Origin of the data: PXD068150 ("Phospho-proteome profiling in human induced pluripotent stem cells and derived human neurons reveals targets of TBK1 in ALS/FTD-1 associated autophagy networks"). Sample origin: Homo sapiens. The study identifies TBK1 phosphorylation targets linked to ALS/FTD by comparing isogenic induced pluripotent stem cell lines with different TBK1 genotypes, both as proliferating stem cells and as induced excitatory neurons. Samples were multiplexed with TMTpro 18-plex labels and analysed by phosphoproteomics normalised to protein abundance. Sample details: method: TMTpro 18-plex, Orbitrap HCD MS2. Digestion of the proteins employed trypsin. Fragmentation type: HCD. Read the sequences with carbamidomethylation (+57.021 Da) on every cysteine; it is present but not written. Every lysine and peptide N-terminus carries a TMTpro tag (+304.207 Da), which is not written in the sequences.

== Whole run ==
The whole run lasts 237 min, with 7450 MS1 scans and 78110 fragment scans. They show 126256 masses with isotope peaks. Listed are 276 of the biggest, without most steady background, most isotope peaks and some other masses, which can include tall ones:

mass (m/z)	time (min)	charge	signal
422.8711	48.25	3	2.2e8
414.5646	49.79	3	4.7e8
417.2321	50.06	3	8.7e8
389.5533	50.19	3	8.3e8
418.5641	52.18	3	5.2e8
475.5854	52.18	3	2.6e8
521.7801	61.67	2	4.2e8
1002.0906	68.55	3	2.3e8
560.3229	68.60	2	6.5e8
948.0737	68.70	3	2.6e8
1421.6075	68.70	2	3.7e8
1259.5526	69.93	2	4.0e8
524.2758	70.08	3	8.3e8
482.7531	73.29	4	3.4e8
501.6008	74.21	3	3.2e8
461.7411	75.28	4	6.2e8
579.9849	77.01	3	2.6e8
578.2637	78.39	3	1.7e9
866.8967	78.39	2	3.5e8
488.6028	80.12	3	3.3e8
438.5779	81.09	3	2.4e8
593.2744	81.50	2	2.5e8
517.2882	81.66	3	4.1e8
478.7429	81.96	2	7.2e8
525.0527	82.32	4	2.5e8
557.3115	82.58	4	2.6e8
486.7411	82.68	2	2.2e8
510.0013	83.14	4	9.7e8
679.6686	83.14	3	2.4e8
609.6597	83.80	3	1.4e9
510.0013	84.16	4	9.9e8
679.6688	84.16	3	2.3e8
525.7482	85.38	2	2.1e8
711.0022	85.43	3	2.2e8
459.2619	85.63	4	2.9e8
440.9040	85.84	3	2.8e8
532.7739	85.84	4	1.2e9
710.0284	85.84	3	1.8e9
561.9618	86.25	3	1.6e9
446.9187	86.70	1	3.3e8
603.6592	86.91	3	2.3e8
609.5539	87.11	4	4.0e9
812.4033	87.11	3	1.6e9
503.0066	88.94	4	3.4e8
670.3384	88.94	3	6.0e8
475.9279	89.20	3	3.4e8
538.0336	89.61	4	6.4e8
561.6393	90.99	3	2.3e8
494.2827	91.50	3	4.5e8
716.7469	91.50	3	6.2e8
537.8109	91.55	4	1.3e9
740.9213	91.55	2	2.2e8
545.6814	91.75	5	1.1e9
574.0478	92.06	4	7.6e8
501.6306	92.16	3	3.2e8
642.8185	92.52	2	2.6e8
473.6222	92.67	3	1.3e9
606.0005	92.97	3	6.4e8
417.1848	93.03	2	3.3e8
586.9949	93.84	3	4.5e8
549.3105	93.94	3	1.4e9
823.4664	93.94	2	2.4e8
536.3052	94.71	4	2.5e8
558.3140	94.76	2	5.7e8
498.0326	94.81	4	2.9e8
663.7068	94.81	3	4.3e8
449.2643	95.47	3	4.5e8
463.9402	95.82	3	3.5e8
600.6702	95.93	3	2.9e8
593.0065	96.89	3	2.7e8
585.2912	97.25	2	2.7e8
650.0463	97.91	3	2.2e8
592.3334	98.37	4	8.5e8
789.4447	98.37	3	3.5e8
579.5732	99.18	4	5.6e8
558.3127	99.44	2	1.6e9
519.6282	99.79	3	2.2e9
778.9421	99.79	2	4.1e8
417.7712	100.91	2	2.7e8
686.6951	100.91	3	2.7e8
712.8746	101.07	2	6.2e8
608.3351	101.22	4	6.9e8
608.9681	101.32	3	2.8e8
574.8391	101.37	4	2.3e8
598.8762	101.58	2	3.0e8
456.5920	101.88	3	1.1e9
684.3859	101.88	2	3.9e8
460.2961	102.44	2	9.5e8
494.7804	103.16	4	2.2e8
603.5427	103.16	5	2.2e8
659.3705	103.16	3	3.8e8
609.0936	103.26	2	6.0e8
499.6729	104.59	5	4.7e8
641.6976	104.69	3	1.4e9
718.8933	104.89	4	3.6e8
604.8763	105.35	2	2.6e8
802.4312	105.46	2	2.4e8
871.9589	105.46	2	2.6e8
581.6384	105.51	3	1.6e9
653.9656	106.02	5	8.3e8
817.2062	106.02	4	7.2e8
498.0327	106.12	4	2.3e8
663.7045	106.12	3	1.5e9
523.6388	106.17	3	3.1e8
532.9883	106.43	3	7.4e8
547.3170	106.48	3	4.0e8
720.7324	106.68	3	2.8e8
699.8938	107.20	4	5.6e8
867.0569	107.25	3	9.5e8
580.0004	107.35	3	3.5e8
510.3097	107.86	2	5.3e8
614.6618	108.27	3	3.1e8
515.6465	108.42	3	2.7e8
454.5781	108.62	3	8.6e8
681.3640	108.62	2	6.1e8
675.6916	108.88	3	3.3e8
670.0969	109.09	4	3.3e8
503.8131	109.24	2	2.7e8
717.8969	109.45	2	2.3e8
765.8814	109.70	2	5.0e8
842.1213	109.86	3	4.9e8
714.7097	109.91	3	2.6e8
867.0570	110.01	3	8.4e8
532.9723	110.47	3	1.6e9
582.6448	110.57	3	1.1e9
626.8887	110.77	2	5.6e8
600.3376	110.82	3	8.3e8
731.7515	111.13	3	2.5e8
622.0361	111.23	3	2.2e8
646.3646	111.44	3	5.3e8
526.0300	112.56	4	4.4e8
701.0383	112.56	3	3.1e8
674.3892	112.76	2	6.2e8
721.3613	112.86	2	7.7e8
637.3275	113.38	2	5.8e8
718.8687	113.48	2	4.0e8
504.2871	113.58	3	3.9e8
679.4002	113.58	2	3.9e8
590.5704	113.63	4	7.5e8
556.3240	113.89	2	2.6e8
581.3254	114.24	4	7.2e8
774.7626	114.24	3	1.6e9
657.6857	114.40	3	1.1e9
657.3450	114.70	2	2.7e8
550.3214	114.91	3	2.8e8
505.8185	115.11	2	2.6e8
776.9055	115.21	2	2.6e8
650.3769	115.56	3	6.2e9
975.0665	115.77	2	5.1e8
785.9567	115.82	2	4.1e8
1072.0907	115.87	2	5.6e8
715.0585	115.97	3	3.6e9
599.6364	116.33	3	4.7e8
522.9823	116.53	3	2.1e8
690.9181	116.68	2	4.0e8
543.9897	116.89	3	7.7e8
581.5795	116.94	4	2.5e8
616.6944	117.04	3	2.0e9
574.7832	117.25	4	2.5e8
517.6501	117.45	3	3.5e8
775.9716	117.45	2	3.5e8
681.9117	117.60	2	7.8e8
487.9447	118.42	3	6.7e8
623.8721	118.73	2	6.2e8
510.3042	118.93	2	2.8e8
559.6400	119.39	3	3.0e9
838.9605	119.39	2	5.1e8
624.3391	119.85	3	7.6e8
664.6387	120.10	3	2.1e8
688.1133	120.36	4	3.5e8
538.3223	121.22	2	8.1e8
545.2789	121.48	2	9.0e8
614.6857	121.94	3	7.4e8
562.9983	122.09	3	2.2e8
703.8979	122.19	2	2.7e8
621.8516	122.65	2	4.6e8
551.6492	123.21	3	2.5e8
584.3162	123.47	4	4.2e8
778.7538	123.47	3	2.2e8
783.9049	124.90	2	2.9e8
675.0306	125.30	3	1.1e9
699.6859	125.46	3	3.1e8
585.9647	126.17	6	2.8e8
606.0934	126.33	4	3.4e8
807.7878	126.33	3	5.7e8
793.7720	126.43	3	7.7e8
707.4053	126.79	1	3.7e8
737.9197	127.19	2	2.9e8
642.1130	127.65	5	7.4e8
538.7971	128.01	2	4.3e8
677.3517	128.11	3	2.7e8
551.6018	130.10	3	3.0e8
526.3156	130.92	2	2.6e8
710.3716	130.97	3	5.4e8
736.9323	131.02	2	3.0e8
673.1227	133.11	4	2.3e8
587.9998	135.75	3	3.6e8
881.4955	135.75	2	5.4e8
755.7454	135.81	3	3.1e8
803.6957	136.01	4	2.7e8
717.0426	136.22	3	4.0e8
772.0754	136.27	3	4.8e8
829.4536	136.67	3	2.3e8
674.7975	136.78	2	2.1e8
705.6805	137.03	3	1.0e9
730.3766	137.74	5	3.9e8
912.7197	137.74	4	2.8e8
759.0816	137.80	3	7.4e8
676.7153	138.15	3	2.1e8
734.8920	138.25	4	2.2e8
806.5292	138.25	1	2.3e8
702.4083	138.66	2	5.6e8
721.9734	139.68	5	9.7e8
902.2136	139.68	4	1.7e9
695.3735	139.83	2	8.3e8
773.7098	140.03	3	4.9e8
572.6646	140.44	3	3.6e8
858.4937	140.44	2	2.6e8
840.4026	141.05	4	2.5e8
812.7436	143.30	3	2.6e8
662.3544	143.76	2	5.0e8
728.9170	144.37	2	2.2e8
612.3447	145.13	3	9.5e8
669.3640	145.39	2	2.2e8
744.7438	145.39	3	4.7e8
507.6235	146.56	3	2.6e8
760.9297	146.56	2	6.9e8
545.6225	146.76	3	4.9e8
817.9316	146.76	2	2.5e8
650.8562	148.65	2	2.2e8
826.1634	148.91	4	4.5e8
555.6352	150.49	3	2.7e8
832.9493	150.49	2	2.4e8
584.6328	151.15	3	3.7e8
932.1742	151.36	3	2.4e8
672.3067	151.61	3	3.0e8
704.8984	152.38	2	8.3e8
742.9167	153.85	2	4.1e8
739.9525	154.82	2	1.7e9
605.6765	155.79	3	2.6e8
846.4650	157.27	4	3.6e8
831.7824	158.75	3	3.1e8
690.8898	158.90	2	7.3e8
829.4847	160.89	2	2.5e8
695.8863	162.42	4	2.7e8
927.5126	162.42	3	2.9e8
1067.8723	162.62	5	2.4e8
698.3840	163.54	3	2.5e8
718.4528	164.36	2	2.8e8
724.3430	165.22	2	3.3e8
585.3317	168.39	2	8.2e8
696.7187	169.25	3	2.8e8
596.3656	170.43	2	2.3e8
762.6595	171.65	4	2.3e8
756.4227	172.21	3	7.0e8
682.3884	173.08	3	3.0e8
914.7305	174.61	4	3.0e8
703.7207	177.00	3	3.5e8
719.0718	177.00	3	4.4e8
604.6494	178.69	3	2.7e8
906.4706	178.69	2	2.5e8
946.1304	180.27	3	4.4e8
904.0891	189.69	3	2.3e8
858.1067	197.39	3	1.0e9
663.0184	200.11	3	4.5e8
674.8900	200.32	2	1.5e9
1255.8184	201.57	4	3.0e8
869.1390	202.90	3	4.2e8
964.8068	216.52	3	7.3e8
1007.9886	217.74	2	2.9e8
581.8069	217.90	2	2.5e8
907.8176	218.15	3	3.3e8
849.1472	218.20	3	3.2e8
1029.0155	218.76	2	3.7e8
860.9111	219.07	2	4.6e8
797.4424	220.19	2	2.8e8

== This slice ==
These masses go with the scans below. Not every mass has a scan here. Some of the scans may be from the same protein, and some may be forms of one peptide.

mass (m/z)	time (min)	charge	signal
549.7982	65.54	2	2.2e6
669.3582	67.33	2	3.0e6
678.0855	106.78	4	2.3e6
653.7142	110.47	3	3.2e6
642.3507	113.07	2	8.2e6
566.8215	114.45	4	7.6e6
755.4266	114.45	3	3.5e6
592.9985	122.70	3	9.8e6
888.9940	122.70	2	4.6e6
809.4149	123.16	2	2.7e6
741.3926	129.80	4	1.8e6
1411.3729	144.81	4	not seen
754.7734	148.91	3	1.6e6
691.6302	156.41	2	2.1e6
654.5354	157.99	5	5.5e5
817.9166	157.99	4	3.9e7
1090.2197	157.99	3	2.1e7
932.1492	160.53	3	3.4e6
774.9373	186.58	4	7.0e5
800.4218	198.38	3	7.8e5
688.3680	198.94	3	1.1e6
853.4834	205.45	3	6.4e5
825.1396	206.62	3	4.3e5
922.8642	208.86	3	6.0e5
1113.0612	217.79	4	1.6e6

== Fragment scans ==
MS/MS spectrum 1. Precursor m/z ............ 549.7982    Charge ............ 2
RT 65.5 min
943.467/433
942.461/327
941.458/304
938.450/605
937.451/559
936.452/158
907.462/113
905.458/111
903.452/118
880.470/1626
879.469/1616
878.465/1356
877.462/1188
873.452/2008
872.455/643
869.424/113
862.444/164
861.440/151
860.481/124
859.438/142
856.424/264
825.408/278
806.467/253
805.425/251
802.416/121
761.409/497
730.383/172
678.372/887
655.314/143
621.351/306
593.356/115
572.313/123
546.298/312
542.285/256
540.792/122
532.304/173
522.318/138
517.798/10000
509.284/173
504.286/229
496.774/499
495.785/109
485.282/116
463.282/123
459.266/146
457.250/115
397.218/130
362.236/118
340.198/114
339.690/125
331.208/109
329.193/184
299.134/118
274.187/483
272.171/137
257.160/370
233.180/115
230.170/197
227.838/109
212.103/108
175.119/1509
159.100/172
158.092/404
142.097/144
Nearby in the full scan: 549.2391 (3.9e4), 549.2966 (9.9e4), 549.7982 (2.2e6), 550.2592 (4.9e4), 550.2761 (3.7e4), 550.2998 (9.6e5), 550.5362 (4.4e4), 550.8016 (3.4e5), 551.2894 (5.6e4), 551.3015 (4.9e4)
What each peak is:
175.119: y1 +R
274.187: y2 +V
362.236: b1 +G
463.282: b2 +T
621.351: b4 +SA
678.372: b5 +G
825.408: b6 +M[+15.9949]
158.092: y1-NH3
257.160: y2-NH3
485.282: y5-CH4SO
572.313: y6-CH4SO
532.304: b3-H2O
761.409: b6-CH4SO
860.481: b7-CH4SO
522.318: a3
593.356: a4
517.798: p-CH4SO++
540.792: p-H2O++
Matches: {"GTSAGM[+15.9949]VR": "firm"}
Source protein: Protein FAM118B (FAM118B, Q9BPY3)

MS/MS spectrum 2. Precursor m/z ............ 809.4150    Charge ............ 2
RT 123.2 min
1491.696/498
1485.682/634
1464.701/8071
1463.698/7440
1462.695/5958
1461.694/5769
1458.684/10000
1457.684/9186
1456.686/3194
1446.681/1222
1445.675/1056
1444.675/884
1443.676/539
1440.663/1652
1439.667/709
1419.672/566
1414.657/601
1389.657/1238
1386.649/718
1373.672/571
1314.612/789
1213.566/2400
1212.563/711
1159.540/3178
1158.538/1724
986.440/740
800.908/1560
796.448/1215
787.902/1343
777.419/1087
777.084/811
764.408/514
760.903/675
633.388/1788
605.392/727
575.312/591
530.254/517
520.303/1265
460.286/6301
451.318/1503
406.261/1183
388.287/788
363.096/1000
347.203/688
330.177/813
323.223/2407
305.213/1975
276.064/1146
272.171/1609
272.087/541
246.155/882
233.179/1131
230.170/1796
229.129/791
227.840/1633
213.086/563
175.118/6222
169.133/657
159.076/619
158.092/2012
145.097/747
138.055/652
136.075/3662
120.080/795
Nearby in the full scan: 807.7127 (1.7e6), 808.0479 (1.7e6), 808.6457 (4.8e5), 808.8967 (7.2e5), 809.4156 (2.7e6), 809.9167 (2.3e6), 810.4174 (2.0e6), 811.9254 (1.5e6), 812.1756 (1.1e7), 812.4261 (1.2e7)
What each peak is:
175.118: y1 +R
246.155: y2 +A
347.203: y3 +T
460.286: y4 +I
575.312: y5 +D
1212.563: y11
406.261: b1 +T
520.303: b3 +GG
633.388: b4 +L
796.448: b5 +Y
1158.538: b8 +SCD
158.092: y1-NH3
229.129: y2-NH3
330.177: y3-NH3
605.392: a4
363.096: internal SCD
136.075: imm(Y)
305.213: cleaved tag
Matches: {"TGGLYSCDITAR": "firm"}
Source protein: Integrin alpha-6 (ITGA6, P23229)

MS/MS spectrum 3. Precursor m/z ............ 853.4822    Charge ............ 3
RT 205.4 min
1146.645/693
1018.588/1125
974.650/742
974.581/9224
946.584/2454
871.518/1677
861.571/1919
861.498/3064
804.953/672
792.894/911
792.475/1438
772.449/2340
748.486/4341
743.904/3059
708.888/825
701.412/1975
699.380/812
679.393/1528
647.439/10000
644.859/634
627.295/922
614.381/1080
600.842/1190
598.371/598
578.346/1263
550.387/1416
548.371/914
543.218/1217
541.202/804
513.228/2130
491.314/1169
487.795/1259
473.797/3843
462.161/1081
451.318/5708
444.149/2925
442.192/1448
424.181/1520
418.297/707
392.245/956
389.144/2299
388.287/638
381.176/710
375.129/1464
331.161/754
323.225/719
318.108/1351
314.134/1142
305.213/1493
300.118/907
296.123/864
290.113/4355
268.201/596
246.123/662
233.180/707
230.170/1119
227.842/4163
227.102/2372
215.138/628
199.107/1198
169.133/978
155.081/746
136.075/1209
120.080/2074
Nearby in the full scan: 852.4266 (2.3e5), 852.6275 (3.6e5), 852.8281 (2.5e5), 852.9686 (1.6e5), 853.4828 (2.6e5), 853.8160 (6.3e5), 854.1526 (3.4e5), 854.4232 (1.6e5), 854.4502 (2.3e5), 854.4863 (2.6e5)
What each peak is:
451.318: y1 +K
550.387: y2 +V
647.439: y3 +P
748.486: y4 +T
861.571: y5 +L
974.650: y6 +L
392.245: b1 +S
491.314: b2 +V
578.346: b3 +S
679.393: b4 +T
792.475: b5 +L
861.498: b6-H3PO4
974.581: b7-H3PO4
296.123: internal PES-H2O
314.134: internal PES
442.192: internal PESQ
513.228: internal PESQA
305.213: cleaved tag
Matches: {"SVSTLS[+79.9663]LPESQALLTPVK": "firm"}
Source protein: Pleckstrin homology domain-containing family G member 1 (PLEKHG1, Q9ULL1)

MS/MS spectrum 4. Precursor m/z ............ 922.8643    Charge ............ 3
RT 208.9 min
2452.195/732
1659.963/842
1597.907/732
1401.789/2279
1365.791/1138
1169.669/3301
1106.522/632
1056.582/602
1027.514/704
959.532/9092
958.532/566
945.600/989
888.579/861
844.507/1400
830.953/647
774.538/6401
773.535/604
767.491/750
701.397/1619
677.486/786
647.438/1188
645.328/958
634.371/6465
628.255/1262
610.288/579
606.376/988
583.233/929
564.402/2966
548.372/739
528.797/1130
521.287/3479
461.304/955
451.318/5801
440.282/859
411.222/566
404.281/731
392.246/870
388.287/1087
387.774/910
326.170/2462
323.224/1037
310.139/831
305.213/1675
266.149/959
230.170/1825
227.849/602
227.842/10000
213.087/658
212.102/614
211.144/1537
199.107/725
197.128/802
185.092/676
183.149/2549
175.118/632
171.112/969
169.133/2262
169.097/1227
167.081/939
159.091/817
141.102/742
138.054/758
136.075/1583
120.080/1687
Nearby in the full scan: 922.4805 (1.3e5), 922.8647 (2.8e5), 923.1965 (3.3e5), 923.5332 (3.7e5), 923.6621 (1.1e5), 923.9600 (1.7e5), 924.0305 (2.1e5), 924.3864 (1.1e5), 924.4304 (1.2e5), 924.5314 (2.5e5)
What each peak is:
451.318: y1 +K
564.402: y2 +L
677.486: y3 +L
774.538: y4 +P
387.774: y4++
888.579: y5 +N
945.600: y6 +G
1401.789: y10
701.397: y10++
1597.907: y12 +PV
392.246: b1 +S
521.287: b2 +E
634.371: b3 +L
844.507: b5 +PL
959.532: b6 +D
1056.582: b7 +P
1169.669: b8 +L
1365.791: b10 +PV
606.376: a3
169.133: internal PV-CO
171.112: internal PT-CO
183.149: internal LP-CO
185.092: internal DP-CO
197.128: internal PV
199.107: internal PT
211.144: internal LP
212.102: internal NP
213.087: internal DP
326.170: internal PLD
628.255: internal PTEEGN
305.213: cleaved tag
Matches: {"SELPLDPLPVPTEEGNPLLK": "firm"}
Source protein: Neutral amino acid transporter B(0) (SLC1A5, Q15758)

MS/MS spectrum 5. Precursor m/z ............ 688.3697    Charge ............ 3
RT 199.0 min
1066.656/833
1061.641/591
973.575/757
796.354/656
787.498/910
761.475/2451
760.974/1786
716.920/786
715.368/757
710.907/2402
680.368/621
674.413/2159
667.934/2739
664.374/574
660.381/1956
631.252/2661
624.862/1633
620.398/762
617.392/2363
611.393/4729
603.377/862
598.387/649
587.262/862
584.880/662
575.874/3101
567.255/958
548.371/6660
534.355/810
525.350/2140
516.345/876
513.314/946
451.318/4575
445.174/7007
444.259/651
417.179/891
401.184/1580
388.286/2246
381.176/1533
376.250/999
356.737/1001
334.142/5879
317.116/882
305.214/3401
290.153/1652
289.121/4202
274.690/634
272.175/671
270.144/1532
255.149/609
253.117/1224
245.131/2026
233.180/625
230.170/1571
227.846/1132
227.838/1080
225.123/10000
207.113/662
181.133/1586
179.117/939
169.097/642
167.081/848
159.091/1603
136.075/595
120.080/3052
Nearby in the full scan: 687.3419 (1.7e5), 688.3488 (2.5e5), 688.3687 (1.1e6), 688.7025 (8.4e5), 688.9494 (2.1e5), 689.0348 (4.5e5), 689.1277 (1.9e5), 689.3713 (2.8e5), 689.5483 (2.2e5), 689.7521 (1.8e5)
What each peak is:
451.318: y1 +K
548.371: y2 +P
274.690: y2++
1061.641: y8
376.250: b1 +A
973.575: y7-NH3
305.214: cleaved tag
Matches: {"AVS[+79.9663]CSLARGTGAPK": "speculative", "AVSCS[+79.9663]LARGTGAPK": "speculative"}
Same sequence; the site is what is uncertain.
Source protein: Uncharacterized protein FLJ37310 (Q8N1X5), if the peptide is right

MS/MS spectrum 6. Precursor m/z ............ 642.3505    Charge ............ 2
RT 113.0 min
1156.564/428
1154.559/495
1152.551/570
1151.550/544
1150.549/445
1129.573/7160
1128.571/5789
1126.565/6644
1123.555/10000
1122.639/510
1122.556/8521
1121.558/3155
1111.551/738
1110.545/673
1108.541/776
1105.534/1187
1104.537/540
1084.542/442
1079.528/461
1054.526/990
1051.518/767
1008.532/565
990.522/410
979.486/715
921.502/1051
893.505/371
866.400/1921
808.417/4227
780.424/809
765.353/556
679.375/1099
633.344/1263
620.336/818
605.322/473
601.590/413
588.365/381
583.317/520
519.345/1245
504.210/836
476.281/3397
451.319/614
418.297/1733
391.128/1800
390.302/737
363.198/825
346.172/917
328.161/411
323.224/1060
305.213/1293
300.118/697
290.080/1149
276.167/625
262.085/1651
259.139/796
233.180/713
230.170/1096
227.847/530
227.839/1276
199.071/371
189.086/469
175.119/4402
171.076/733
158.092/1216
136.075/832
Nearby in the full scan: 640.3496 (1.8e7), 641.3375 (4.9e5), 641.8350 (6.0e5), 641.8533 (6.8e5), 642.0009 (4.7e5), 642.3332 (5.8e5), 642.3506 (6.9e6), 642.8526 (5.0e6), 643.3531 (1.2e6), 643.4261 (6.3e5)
What each peak is:
175.119: y1 +R
276.167: y2 +T
363.198: y3 +S
476.281: y4 +I
605.322: y5 +E
765.353: y6 +C
866.400: y7 +T
418.297: b1 +L
519.345: b2 +T
679.375: b3 +C
808.417: b4 +E
921.502: b5 +I
1008.532: b6 +S
158.092: y1-NH3
259.139: y2-NH3
346.172: y3-NH3
990.522: b6-H2O
390.302: a1
780.424: a4
893.505: a5
633.344: p-H2O++
391.128: internal TCE
504.210: internal TCEI
305.213: cleaved tag
Matches: {"LTCEISTR": "firm"}
Source protein: Protein FAM118B (FAM118B, Q9BPY3)

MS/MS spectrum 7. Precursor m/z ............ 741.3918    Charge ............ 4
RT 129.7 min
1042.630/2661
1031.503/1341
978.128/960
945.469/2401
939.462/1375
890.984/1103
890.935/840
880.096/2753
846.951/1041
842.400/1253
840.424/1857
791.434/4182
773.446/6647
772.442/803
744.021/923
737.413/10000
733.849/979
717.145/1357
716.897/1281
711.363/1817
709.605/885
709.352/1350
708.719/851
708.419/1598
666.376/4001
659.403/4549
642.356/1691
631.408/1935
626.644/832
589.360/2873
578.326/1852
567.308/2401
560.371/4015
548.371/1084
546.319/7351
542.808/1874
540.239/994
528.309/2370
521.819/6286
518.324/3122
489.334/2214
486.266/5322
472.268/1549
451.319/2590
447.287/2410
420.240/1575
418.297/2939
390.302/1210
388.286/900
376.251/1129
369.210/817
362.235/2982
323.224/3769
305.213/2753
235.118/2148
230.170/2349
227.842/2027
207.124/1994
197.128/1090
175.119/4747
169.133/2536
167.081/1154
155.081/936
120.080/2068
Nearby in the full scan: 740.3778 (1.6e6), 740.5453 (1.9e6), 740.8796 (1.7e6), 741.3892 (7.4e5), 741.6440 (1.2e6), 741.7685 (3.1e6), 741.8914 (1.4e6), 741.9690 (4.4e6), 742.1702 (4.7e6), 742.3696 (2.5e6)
What each peak is:
175.119: y1 +R
1042.630: y7
521.819: y7++
840.424: y13++
420.240: b1 +D
567.308: b2 +F
666.376: b3 +V
737.413: b4 +A
486.266: b6++ +PH
542.808: b7++ +L
578.326: b8++ +A
642.356: b9++ +Q
791.434: y13-H3PO4++
890.984: y15-H3PO4++
716.897: p-H3PO4++++
120.080: imm(F)
305.213: cleaved tag
717.145: p-H3PO4++++ iso1
Matches: {"DFVAPHLAQPTGSQS[+79.9663]PPPGSKR": "fair", "DFVAPHLAQPTGS[+79.9663]QSPPPGSKR": "speculative", "DFVAPHLAQPT[+79.9663]GSQSPPPGSKR": "speculative"}
Same sequence; the site is what is uncertain.
Source protein: FAST kinase domain-containing protein 4 (TBRG4, Q969Z0)

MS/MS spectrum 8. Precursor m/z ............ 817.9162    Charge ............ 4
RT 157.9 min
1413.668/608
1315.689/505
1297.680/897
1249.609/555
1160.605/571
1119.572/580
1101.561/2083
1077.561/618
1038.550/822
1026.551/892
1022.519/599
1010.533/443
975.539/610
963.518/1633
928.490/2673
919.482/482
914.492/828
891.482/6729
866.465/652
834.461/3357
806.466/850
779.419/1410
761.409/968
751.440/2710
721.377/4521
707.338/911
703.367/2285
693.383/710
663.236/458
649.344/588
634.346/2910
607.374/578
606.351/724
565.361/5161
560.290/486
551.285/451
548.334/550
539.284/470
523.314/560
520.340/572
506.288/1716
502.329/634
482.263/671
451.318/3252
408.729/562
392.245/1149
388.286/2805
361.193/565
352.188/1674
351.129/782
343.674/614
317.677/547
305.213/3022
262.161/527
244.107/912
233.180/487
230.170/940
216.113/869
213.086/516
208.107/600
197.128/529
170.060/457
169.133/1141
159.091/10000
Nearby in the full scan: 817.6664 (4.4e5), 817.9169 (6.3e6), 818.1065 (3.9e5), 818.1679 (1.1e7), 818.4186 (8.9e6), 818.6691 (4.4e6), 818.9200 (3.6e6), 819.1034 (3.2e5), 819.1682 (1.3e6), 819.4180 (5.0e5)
What each peak is:
451.318: y1 +K
565.361: y2 +N
751.440: y3 +W
866.465: y4 +D
963.518: y5 +P
482.263: y5++
1413.668: y9
707.338: y9++
392.245: b1 +S
506.288: b2 +N
634.346: b3 +Q
721.377: b4 +S
834.461: b5 +L
891.482: b6 +G
1077.561: b7 +W
1249.609: b9 +GD
928.490: b12++ +SSK
1026.551: b14++ +PV
548.334: y2-NH3
1119.572: y7-H3PO4
560.290: y7-H3PO4++
1315.689: y9-H3PO4
703.367: b4-H2O
919.482: b12-H2O++
606.351: a3
693.383: a4
806.466: a5
169.133: internal PV-CO
197.128: internal PV
213.086: internal PD
216.113: internal GW-CO
244.107: internal GW
502.329: internal SK-H2O
520.340: internal SK
607.374: internal SSK
663.236: internal PVSS[+79.9663]PD
159.091: imm(W)
305.213: cleaved tag
Matches: {"SNQSLGWGDSSKPVSS[+79.9663]PDWNK": "good", "SNQSLGWGDSSKPVS[+79.9663]SPDWNK": "speculative"}
Same sequence; the site is what is uncertain.
Source protein: Trinucleotide repeat-containing gene 6A protein (TNRC6A, Q8NDV7)

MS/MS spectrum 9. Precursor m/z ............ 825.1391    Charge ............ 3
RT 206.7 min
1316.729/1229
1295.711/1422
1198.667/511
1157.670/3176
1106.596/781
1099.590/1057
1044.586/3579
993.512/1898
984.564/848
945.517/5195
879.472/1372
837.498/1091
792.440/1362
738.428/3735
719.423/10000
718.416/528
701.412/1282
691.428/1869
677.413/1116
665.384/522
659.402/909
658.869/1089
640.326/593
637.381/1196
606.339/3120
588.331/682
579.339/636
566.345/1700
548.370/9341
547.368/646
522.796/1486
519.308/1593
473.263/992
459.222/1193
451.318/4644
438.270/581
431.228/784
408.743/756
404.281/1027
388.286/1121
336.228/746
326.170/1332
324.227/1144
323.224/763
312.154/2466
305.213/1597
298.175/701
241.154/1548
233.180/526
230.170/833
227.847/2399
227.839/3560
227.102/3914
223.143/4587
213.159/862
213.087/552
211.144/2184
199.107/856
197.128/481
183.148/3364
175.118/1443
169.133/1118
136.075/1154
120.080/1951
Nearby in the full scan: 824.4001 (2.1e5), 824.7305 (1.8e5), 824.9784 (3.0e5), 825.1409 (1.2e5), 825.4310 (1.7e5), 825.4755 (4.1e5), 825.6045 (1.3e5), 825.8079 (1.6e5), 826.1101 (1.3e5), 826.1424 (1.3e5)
What each peak is:
451.318: y1 +K
548.370: y2 +P
677.413: y3 +E
792.440: y4 +D
879.472: y5 +S
993.512: y6 +N
1106.596: y7 +L
1316.729: y9 +PI
658.869: y9++
404.281: b1 +V
519.308: b2 +N[+0.9840]
606.339: b3 +S
719.423: b4 +L
945.517: b6 +PE
1044.586: b7 +V
1157.670: b8 +L
659.402: y3-H2O
588.331: b3-H2O
701.412: b4-H2O
691.428: a4
183.148: internal LP-CO
199.107: internal PE-CO
211.144: internal LP
213.159: internal VL
227.102: internal PE
298.175: internal SLP
324.227: internal LPI
326.170: internal PEV
438.270: internal PILN
640.326: internal PILNSD
305.213: cleaved tag
Matches: {"VN[+0.9840]SLPEVLPILNSDEPK": "firm"}
Source protein: Integrin alpha-6 (ITGA6, P23229)

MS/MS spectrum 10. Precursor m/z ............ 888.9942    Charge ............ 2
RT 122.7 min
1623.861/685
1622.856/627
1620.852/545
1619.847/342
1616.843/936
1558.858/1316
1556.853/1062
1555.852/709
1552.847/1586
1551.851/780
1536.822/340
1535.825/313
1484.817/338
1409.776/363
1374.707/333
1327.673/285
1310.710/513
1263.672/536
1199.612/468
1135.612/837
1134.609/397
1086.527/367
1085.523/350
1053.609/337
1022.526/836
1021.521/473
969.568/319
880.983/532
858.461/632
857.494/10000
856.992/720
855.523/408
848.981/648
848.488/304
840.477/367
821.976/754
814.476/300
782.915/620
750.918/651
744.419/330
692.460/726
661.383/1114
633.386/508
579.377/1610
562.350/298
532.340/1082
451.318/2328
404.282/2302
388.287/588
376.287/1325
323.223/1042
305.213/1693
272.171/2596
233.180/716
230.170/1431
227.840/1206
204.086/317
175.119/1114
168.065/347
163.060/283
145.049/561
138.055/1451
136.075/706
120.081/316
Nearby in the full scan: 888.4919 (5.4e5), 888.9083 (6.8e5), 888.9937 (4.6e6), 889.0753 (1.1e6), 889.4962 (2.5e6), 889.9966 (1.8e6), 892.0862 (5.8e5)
What each peak is:
451.318: y1 +K
579.377: y2 +Q
692.460: y3 +I
855.523: y4 +Y
969.568: y5 +N
404.282: b1 +V
532.340: b2 +Q
661.383: b3 +E
1085.523: b6 +M[+15.9949]NY
562.350: y2-NH3
744.419: b4-CH4SO
858.461: b5-CH4SO
1021.521: b6-CH4SO
1134.609: b7-CH4SO
376.287: a1
633.386: a3
856.992: p-CH4SO++
136.075: imm(Y)
305.213: cleaved tag
1086.527: b6 iso1
Matches: {"VQEM[+15.9949]NYIQK": "firm"}
Source protein: Long-chain-fatty-acid--CoA ligase 4 (ACSL4, O60488)

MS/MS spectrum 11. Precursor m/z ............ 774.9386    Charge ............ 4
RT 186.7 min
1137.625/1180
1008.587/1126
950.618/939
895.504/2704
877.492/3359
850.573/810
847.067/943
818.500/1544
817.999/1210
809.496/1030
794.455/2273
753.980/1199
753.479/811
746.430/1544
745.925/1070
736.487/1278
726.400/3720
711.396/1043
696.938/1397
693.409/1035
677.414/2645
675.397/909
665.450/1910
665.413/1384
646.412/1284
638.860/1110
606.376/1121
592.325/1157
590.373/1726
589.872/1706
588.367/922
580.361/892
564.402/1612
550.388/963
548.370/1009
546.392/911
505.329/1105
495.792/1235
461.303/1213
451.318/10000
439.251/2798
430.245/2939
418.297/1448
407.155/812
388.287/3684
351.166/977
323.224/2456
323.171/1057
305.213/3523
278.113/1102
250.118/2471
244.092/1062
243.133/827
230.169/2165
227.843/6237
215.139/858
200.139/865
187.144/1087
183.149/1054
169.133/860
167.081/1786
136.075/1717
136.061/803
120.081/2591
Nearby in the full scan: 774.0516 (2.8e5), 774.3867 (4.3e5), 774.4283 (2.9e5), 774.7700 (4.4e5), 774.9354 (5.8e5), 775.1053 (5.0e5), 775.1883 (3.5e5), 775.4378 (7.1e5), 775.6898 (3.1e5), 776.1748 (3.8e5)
What each peak is:
451.318: y1 +K
580.361: y2 +E
677.414: y3 +P
638.860: y5++ +KS[+79.9663]
745.925: y7++ +TI
418.297: b1 +L
505.329: b2 +S
606.376: b3 +T
693.409: b4 +S
794.455: b5 +T
895.504: b6 +T
1008.587: b7 +I
1137.625: b8 +E
746.430: y4-H3PO4
589.872: y5-H3PO4++
646.412: y6-H3PO4++
696.938: y7-H3PO4++
753.479: y8-H3PO4++
817.999: y9-H3PO4++
588.367: b3-H2O
675.397: b4-H2O
877.492: b6-H2O
665.413: a4
305.213: cleaved tag
590.373: y5-H3PO4++ iso1
753.980: y8-H3PO4++ iso1
818.500: y9-H3PO4++ iso1
Matches: {"LSTSTTIENIEITIKS[+79.9663]PEK": "firm"}
Source protein: Gamma-adducin (ADD3, Q9UEY8)

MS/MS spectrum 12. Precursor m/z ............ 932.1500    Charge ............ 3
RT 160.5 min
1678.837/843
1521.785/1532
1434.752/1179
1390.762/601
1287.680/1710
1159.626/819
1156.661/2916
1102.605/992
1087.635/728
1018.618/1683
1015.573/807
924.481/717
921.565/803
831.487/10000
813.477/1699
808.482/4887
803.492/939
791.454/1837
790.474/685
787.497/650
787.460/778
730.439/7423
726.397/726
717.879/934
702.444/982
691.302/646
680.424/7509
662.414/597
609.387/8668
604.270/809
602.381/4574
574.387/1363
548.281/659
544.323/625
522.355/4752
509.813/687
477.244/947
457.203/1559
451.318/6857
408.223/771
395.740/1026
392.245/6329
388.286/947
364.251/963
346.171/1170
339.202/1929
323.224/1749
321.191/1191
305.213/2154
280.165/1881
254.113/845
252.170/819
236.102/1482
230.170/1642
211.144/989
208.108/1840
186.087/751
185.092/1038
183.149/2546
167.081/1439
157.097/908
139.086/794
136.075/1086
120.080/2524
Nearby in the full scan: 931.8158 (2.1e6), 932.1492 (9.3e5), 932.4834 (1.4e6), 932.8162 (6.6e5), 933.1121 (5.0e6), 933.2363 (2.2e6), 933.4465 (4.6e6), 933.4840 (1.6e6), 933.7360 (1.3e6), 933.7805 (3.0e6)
What each peak is:
451.318: y1 +K
522.355: y2 +A
609.387: y3 +S
680.424: y4 +A
808.482: y5 +Q
921.565: y6 +I
1018.618: y7 +P
509.813: y7++
392.245: b1 +S
602.381: b3 +PL
730.439: b4 +Q
831.487: b5 +T
1015.573: b7 +PS
1102.605: b8 +S
1159.626: b9 +G
1287.680: b10 +Q
1434.752: b11 +F
1521.785: b12 +S
662.414: y4-H2O
790.474: y5-H2O
791.454: y5-NH3
395.740: y5-H2O++
1087.635: y8-H3PO4
544.323: y8-H3PO4++
813.477: b5-H2O
364.251: a1
574.387: a3
702.444: a4
803.492: a5
157.097: internal PS-CO
167.081: internal PS-H2O
183.149: internal PL-CO
185.092: internal PS
186.087: internal GQ
211.144: internal PL
339.202: internal PLQ
457.203: internal PSSGQ
604.270: internal PSSGQF
120.080: imm(F)
305.213: cleaved tag
Matches: {"SPLQTPSSGQFSSS[+79.9663]PIQASAK via the M+1 peak": "good"}
Source protein: Protein aurora borealis (BORA, Q6PGQ7)

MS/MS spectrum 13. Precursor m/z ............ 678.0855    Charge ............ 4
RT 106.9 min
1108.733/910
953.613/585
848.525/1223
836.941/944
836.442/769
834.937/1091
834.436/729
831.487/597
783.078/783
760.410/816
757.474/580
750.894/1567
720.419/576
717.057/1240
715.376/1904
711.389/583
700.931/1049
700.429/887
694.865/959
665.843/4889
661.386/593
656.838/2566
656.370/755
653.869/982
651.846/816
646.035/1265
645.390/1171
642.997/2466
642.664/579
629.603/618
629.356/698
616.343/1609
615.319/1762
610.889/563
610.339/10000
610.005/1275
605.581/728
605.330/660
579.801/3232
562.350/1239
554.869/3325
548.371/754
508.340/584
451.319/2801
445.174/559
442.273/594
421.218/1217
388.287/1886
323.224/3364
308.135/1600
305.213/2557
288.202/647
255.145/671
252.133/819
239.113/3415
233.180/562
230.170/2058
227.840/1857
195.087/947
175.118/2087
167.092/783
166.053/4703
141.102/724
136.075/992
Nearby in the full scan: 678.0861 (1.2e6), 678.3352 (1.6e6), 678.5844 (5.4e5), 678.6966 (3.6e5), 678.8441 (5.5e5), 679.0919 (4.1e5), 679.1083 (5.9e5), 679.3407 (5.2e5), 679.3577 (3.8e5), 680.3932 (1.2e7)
What each peak is:
166.053: y1 +M[+15.9949]
442.273: b1 +H
605.330: b2 +Y
579.801: b8++
615.319: b9++ +A
665.843: b10++ +T
715.376: b11++ +V
750.894: b12++ +A
717.057: b15+++ +SEK
656.838: b10-H2O++
720.419: internal ASEK
136.075: imm(Y)
305.213: cleaved tag
Matches: {"HYRGPAGDATVASEKES[+79.9663]VM[+15.9949]": "tentative", "HYRGPAGDATVAS[+79.9663]EKESVM[+15.9949]": "tentative"}
Same sequence; the site is what is uncertain.
Source protein: Neutral amino acid transporter B(0) (SLC1A5, Q15758)

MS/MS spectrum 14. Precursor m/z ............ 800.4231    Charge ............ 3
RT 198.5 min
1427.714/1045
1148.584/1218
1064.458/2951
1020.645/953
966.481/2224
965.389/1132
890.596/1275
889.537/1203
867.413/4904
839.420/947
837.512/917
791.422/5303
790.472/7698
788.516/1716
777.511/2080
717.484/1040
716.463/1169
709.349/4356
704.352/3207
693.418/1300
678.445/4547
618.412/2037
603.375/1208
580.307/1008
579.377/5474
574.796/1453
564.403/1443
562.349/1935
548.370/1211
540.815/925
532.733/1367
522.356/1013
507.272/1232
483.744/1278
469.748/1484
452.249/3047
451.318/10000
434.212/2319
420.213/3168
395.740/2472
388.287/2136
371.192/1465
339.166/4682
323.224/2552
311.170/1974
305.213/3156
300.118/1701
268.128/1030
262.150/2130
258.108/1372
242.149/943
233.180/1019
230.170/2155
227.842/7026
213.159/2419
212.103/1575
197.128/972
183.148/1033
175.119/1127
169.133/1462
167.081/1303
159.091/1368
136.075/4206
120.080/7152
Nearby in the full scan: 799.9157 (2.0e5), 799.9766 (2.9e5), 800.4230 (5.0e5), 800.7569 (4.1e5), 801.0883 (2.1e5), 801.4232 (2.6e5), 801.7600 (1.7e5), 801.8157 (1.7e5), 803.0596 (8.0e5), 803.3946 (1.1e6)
What each peak is:
451.318: y1 +K
579.377: y2 +Q
693.418: y3 +N
790.472: y4 +P
395.740: y4++
889.537: y5 +V
507.272: b2 +SD
965.389: b5 +QS[+79.9663]Y
1064.458: b6 +V
562.349: y2-NH3
704.352: b4-H3PO4
867.413: b5-H3PO4
966.481: b6-H3PO4
311.170: internal VPN
120.080: imm(F)
136.075: imm(Y)
305.213: cleaved tag
Matches: {"SDQS[+79.9663]YVISFVVPNQK": "firm"}
Source protein: Long-chain-fatty-acid--CoA ligase 4 (ACSL4, O60488)

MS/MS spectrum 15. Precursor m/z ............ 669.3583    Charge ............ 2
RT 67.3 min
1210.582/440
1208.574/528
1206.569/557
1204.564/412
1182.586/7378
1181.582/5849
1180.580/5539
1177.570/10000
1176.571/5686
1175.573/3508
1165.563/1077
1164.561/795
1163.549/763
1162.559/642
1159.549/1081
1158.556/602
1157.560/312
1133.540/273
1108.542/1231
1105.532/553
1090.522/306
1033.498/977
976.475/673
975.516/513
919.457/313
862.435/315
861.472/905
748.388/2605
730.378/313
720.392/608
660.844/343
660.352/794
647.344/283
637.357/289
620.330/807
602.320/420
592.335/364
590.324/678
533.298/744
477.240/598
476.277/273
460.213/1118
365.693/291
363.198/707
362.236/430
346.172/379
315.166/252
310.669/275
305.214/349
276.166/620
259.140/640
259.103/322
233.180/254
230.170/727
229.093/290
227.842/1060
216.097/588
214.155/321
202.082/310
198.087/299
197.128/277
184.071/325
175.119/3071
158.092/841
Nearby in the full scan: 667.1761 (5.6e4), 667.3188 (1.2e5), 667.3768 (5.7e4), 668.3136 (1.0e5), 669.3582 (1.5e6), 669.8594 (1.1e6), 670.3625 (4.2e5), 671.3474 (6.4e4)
What each peak is:
175.119: y1 +R
276.166: y2 +T
363.198: y3 +S
477.240: y4 +N
590.324: y5 +I
862.435: y8 +GSQ
919.457: y9 +G
976.475: y10 +G
362.236: b1 +G
476.277: b3 +GG
533.298: b4 +G
620.330: b5 +S
748.388: b6 +Q
861.472: b7 +I
975.516: b8 +N
158.092: y1-NH3
259.140: y2-NH3
346.172: y3-NH3
460.213: y4-NH3
602.320: b5-H2O
730.378: b6-H2O
592.335: a5
720.392: a6
660.352: p-H2O++
660.844: p-NH3++
184.071: internal GGS-H2O
202.082: internal GGS
259.103: internal GGGS
315.166: internal INS
305.214: cleaved tag
Matches: {"GGGGSQINSTR": "firm"}
Source protein: mRNA decay activator protein ZFP36L2 (ZFP36L2, P47974)

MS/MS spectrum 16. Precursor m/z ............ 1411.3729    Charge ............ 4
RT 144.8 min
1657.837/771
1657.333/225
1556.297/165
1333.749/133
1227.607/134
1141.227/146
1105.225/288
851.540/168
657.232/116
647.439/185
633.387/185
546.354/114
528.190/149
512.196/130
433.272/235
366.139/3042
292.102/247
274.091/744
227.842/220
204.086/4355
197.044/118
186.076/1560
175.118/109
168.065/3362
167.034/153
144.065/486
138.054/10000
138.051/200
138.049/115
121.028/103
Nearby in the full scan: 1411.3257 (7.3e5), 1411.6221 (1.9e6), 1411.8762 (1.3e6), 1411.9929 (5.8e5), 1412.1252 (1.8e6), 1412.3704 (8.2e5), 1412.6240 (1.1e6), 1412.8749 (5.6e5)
What each peak is: no assignments
Matches: unidentified

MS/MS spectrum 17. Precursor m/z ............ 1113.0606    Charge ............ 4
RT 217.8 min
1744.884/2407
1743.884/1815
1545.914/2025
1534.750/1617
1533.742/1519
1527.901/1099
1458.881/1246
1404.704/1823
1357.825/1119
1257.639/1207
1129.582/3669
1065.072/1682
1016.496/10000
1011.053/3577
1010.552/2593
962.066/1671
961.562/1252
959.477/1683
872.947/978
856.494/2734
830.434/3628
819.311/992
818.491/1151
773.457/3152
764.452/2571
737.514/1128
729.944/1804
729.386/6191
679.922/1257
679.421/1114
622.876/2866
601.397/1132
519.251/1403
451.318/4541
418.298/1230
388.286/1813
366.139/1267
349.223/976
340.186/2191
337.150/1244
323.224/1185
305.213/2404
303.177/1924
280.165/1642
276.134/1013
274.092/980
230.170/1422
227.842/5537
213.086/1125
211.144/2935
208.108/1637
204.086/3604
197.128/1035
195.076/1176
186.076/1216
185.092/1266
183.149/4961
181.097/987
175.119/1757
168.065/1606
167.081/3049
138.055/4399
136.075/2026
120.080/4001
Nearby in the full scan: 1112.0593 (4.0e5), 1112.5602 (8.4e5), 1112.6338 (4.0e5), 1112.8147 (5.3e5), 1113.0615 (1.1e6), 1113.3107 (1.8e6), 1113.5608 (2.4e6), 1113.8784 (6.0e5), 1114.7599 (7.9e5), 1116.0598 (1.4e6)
What each peak is:
175.119: y1 +R
303.177: y2 +Q
519.251: y4 +SE
729.386: y6 +PL
830.434: y7 +T
959.477: y8 +E
1016.496: y9 +G
1129.582: y10 +I
1257.639: y11 +Q
1404.704: y12 +F
1533.742: y13 +E
1743.884: y15 +PI
737.514: b1 +K
622.876: b6++
1357.825: b7 +I
679.421: b7++
1458.881: b8 +T
729.944: b8++
1545.914: b9 +S
773.457: b9++
1010.552: b13++
1527.901: b9-H2O
764.452: b9-H2O++
856.494: b11-H3PO4++
961.562: b13-H3PO4++
167.081: internal SP-H2O
183.149: internal PI-CO
185.092: internal SP
211.144: internal PI
276.134: internal FQ
340.186: internal PIE
120.080: imm(F)
136.075: imm(Y)
305.213: cleaved tag
679.922: b7++ iso1
962.066: b13-H3PO4++ iso1
1011.053: b13++ iso1
1534.750: y13 iso1
1744.884: y15 iso1
Matches: {"KYSLGSITSPS[+79.9663]PISSPTFS[+79.9663]PIEFQIGETPLSEQR": "tentative", "KYSLGSITSPS[+79.9663]PISS[+79.9663]PTFSPIEFQIGETPLSEQR": "speculative", "KYSLGSITSPS[+79.9663]PIS[+79.9663]SPTFSPIEFQIGETPLSEQR": "speculative", "KYSLGSITSPS[+79.9663]PISSPT[+79.9663]FSPIEFQIGETPLSEQR": "speculative"}
Same sequence; the site is what is uncertain.
Source protein: Protein aurora borealis (BORA, Q6PGQ7)

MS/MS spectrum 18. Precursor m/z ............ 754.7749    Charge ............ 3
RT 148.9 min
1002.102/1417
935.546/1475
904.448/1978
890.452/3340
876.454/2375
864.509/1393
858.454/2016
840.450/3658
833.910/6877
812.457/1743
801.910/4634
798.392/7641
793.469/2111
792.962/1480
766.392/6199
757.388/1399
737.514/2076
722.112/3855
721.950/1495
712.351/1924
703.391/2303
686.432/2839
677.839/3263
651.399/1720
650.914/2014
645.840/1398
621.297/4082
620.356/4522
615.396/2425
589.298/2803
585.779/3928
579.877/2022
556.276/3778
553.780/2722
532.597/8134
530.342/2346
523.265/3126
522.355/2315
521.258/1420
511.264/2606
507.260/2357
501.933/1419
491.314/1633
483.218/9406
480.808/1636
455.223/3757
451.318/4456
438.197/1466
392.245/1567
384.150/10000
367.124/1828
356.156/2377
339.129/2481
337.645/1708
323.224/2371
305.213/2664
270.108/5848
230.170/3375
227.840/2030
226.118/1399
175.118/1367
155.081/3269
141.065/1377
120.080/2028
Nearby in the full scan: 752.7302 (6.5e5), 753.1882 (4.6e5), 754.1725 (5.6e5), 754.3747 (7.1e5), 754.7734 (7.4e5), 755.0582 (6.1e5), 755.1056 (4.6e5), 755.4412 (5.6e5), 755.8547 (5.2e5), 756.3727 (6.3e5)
What each peak is:
451.318: y1 +K
522.355: y2 +A
651.399: y3 +E
793.469: y5 +AA
864.509: y6 +A
935.546: y7 +A
737.514: b1 +K
480.808: b4-H3PO4++
530.342: b5-H3PO4++
579.877: b6-H3PO4++
620.356: b6-NH3++
615.396: b7-H3PO4++
650.914: b8-H3PO4++
686.432: b9-H3PO4++
721.950: b10-H3PO4++
722.112: p-H3PO4+++
305.213: cleaved tag
Matches: {"KPGS[+79.9663]VVAAAAAEAK": "firm"}
Source protein: Methyl-CpG-binding protein 2 (MECP2, P51608)

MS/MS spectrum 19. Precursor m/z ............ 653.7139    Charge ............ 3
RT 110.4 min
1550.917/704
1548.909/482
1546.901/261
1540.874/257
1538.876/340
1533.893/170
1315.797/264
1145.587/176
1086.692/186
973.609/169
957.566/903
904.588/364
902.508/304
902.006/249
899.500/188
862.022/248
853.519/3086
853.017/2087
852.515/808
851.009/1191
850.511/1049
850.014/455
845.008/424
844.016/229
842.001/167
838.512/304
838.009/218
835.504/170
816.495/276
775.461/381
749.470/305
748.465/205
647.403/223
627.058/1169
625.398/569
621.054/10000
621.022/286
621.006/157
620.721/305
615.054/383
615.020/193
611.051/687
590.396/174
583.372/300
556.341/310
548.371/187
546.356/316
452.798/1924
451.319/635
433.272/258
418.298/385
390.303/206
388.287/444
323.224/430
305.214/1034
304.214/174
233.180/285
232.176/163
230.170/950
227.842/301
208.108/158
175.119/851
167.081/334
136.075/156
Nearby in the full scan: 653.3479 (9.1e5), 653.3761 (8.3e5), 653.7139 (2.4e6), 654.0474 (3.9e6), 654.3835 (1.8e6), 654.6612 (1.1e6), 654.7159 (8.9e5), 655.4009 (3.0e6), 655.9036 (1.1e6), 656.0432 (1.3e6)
What each peak is:
451.319: y1 +K
548.371: y2 +P
418.298: b1 +L
546.356: b2 +Q
973.609: b6
1086.692: b7 +L
775.461: y5-H3PO4
1315.797: y10-H3PO4
390.303: a1
621.054: p-H3PO4+++
305.214: cleaved tag
Matches: {"LQALRSLSGT[+79.9663]PK": "tentative", "LQALRSLS[+79.9663]GTPK": "tentative"}
Same sequence; the site is what is uncertain.
Source protein: Protein KIBRA (WWC1, Q8IX03)

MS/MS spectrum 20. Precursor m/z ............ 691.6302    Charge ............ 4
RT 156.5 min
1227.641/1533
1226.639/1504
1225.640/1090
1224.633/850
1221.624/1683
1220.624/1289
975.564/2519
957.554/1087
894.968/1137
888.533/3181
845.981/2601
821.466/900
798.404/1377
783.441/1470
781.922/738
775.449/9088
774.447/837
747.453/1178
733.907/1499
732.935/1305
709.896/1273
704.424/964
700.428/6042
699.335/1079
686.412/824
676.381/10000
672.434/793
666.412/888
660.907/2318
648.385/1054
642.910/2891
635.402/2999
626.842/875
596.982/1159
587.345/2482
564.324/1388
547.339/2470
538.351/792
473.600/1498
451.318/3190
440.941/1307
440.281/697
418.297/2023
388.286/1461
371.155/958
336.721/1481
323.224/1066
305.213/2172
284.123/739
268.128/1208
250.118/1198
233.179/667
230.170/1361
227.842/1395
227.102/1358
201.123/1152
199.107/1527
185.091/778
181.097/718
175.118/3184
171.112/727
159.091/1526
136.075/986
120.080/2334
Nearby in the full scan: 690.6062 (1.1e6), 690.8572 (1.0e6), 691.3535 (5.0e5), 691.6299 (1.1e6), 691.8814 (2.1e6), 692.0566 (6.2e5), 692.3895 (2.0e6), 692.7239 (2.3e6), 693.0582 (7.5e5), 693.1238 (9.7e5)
What each peak is:
451.318: y1 +K
538.351: y2 +S
635.402: y3 +P
709.896: y7++
473.600: y7+++
781.922: y9++ +GS
894.968: y11++ +PE
596.982: y11+++
418.297: b1 +I
547.339: b2 +E
676.381: b3 +E
775.449: b4 +V
888.533: b5 +L
975.564: b6 +S
704.424: y4-H3PO4
660.907: y7-H3PO4++
732.935: y9-H3PO4++
845.981: y11-H3PO4++
957.554: b6-H2O
648.385: a3
747.453: a4
185.091: internal SP
199.107: internal PE-CO
201.123: internal LS
227.102: internal PE
284.123: internal PEG
371.155: internal SPEG
305.213: cleaved tag
Matches: {"IEEVLSPEGSPSKS[+79.9663]PSK": "good", "IEEVLSPEGSPS[+79.9663]KSPSK": "speculative"}
Same sequence; the site is what is uncertain.
Source protein: Gamma-adducin (ADD3, Q9UEY8)

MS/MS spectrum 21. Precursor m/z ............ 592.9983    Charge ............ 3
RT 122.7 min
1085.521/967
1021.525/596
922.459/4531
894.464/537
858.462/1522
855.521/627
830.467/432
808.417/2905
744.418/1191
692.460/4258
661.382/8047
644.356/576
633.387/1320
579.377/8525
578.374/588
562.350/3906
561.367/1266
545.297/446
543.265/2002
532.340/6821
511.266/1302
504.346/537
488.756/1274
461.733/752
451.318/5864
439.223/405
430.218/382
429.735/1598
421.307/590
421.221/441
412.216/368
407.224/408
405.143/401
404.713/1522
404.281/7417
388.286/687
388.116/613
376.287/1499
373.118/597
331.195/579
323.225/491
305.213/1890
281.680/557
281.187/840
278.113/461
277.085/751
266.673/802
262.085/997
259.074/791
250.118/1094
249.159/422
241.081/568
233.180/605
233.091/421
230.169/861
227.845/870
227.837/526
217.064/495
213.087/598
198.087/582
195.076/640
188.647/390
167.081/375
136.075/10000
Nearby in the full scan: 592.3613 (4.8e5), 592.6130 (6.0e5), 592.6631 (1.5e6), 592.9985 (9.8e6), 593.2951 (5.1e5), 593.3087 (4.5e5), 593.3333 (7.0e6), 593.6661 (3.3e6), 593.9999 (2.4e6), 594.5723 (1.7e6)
Same neutral mass as scan 10, at another charge and at about the same time. Recurring here: that scan's b1, b2, b3, b6, y1, y2, y3 and y4.
What each peak is:
451.318: y1 +K
579.377: y2 +Q
692.460: y3 +I
855.521: y4 +Y
404.281: b1 +V
532.340: b2 +Q
661.382: b3 +E
808.417: b4 +M[+15.9949]
922.459: b5 +N
1085.521: b6 +Y
561.367: y2-H2O
562.350: y2-NH3
281.680: y2-NH3++
644.356: b3-NH3
744.418: b4-CH4SO
858.462: b5-CH4SO
1021.525: b6-CH4SO
376.287: a1
504.346: a2
633.387: a3
894.464: a5
250.118: internal NY-CO
259.074: internal EM[+15.9949]-H2O
262.085: internal M[+15.9949]N
277.085: internal EM[+15.9949]
278.113: internal NY
405.143: internal QEM[+15.9949]
136.075: imm(Y)
305.213: cleaved tag
Matches: {"VQEM[+15.9949]NYIQK": "firm"}
Source protein: Long-chain-fatty-acid--CoA ligase 4 (ACSL4, O60488)

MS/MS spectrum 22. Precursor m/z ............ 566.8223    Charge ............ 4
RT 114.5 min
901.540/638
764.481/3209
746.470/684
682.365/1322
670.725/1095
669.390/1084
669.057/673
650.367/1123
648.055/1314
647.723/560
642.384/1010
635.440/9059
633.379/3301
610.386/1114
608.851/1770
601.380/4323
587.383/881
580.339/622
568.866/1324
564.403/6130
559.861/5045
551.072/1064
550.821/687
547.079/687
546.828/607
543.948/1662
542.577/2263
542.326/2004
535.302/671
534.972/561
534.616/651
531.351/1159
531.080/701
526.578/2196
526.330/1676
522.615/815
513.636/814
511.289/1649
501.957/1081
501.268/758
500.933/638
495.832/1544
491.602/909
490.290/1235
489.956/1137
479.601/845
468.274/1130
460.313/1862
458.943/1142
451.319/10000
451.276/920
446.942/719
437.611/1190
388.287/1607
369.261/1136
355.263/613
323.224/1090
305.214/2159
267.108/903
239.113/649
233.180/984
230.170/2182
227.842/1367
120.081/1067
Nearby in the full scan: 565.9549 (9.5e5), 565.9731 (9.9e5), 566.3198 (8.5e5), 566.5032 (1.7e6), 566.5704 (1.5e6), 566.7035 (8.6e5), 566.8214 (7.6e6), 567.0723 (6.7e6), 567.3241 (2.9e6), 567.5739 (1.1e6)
What each peak is:
451.319: y1 +K
564.403: y2 +L
635.440: y3 +A
764.481: y4 +E
901.540: y5 +H
451.276: y5++
369.261: b1++ +K
580.339: b5++
608.851: b6++ +G
682.365: b7++ +M[+15.9949]
500.933: b8+++ +H
543.948: b9+++ +E
746.470: y4-H2O
460.313: b3-H3PO4++
495.832: b4-H3PO4++
531.351: b5-H3PO4++
559.861: b6-H3PO4++
633.379: b7-H3PO4++
542.326: p-H3PO4++++
550.821: p-CH4SO++++
239.113: internal HE-CO
267.108: internal HE
305.214: cleaved tag
501.268: b8+++ iso1
542.577: p-H3PO4++++ iso1
551.072: p-CH4SO++++ iso1
Matches: {"KLS[+79.9663]AAGM[+15.9949]HEALK": "firm"}
Source protein: 5-hydroxytryptamine receptor 7 (HTR7, P34969)

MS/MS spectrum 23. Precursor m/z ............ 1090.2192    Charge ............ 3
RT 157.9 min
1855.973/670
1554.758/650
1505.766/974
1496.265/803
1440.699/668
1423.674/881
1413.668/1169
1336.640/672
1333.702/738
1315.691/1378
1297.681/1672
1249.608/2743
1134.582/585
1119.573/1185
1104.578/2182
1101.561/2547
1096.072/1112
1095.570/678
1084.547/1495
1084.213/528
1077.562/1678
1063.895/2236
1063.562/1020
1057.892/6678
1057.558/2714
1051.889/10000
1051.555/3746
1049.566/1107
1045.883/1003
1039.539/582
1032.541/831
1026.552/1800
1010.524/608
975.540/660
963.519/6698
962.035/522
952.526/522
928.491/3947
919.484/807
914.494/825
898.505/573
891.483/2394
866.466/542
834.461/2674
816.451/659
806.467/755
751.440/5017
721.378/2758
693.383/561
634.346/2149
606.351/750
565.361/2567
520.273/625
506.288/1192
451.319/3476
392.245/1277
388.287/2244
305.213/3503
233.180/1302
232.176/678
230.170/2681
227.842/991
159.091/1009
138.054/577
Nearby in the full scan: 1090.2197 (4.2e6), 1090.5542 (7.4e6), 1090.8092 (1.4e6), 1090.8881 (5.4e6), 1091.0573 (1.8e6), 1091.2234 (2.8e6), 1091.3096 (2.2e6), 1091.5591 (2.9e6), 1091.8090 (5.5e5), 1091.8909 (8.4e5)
Same neutral mass as scan 8, in a different charge state and at about the same time. The peaks in common include scan 8's b12++, b14++, y1, y2, y3, y4, y5 and y9.
What each peak is:
451.319: y1 +K
565.361: y2 +N
751.440: y3 +W
866.466: y4 +D
963.519: y5 +P
1413.668: y9
1010.524: y12++ +SSK
392.245: b1 +S
506.288: b2 +N
634.346: b3 +Q
721.378: b4 +S
834.461: b5 +L
891.483: b6 +G
1077.562: b7 +W
1134.582: b8 +G
1249.608: b9 +D
1336.640: b10 +S
1423.674: b11 +S
1855.973: b12 +K
928.491: b12++
1026.552: b14++ +PV
1032.541: y6-H3PO4
1119.573: y7-H3PO4
1315.691: y9-H3PO4
816.451: b5-H2O
919.484: b12-H2O++
1104.578: b16-H3PO4++
606.351: a3
693.383: a4
806.467: a5
1049.566: a7
1057.558: p-H3PO4+++
1084.213: p-H2O+++
1084.547: p-NH3+++
159.091: imm(W)
305.213: cleaved tag
1057.892: p-H3PO4+++ iso1
Matches: {"SNQSLGWGDSSKPVSS[+79.9663]PDWNK": "good"}
Source protein: Trinucleotide repeat-containing gene 6A protein (TNRC6A, Q8NDV7)

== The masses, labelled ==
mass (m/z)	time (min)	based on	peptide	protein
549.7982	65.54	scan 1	GTSAGM[+15.9949]VR	FAM118B
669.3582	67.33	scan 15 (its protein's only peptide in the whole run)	GGGGSQINSTR	ZFP36L2 (rests on one peptide)
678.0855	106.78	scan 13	HYRGPAGDATVASEKES[+79.9663]VM[+15.9949] (site uncertain)	SLC1A5
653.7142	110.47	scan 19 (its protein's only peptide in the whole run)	LQALRSLSGT[+79.9663]PK (site uncertain)	WWC1 (rests on one peptide)
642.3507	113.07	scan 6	LTCEISTR	FAM118B
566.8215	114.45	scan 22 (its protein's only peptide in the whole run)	KLS[+79.9663]AAGM[+15.9949]HEALK	HTR7 (rests on one peptide)
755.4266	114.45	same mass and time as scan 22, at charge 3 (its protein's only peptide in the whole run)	KLS[+79.9663]AAGM[+15.9949]HEALK	HTR7 (rests on one peptide)
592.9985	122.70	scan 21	VQEM[+15.9949]NYIQK	ACSL4
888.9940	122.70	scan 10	VQEM[+15.9949]NYIQK	ACSL4
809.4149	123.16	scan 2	TGGLYSCDITAR	ITGA6
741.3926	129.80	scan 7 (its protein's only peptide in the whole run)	DFVAPHLAQPTGSQS[+79.9663]PPPGSKR (site uncertain)	TBRG4 (rests on one peptide)
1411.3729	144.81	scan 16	unknown	-
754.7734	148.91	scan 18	KPGS[+79.9663]VVAAAAAEAK	MECP2
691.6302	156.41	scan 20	IEEVLSPEGSPSKS[+79.9663]PSK (site uncertain)	ADD3
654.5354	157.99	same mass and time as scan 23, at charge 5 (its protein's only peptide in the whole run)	SNQSLGWGDSSKPVSS[+79.9663]PDWNK	TNRC6A (rests on one peptide)
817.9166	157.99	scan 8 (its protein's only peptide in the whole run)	SNQSLGWGDSSKPVSS[+79.9663]PDWNK (site uncertain)	TNRC6A (rests on one peptide)
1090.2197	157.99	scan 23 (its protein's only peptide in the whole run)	SNQSLGWGDSSKPVSS[+79.9663]PDWNK	TNRC6A (rests on one peptide)
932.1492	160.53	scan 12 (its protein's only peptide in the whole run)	SPLQTPSSGQFSSS[+79.9663]PIQASAK via the M+1 peak	BORA (rests on one peptide)
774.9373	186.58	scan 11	LSTSTTIENIEITIKS[+79.9663]PEK	ADD3
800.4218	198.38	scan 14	SDQS[+79.9663]YVISFVVPNQK	ACSL4
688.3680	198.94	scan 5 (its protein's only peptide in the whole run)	AVS[+79.9663]CSLARGTGAPK (only a guess)	Uncharacterized protein FLJ37310 (Q8N1X5), if the peptide is right (rests on one peptide)
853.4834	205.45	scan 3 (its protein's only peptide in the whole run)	SVSTLS[+79.9663]LPESQALLTPVK	PLEKHG1 (rests on one peptide)
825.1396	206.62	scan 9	VN[+0.9840]SLPEVLPILNSDEPK	ITGA6
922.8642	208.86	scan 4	SELPLDPLPVPTEEGNPLLK	SLC1A5
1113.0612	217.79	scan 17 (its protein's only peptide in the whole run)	KYSLGSITSPS[+79.9663]PISSPTFS[+79.9663]PIEFQIGETPLSEQR (site uncertain)	BORA (rests on one peptide)

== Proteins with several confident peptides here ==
- Scans 1 and 6: 2 peptides of Protein FAM118B (FAM118B, Q9BPY3). These scans cover residues 317-332 of its 351 residues.
- Scans 2 and 9: 2 peptides of Integrin alpha-6 (ITGA6, P23229). These scans cover residues 80-91 and 636-652 of its 1130 residues.
- Scans 4 and 13: 2 peptides of Neutral amino acid transporter B(0) (SLC1A5, Q15758). These scans cover residues 503-541 of its 541 residues.
- Scans 10, 14 and 21: 2 peptides of Long-chain-fatty-acid--CoA ligase 4 (ACSL4, O60488). These scans cover residues 389-397 and 607-621 of its 711 residues.
- Scans 11 and 20: 2 peptides of Gamma-adducin (ADD3, Q9UEY8). These scans cover residues 649-684 of its 706 residues.
- Scans 12 and 17: 2 peptides of Protein aurora borealis (BORA, Q6PGQ7). These scans cover residues 239-293 of its 559 residues.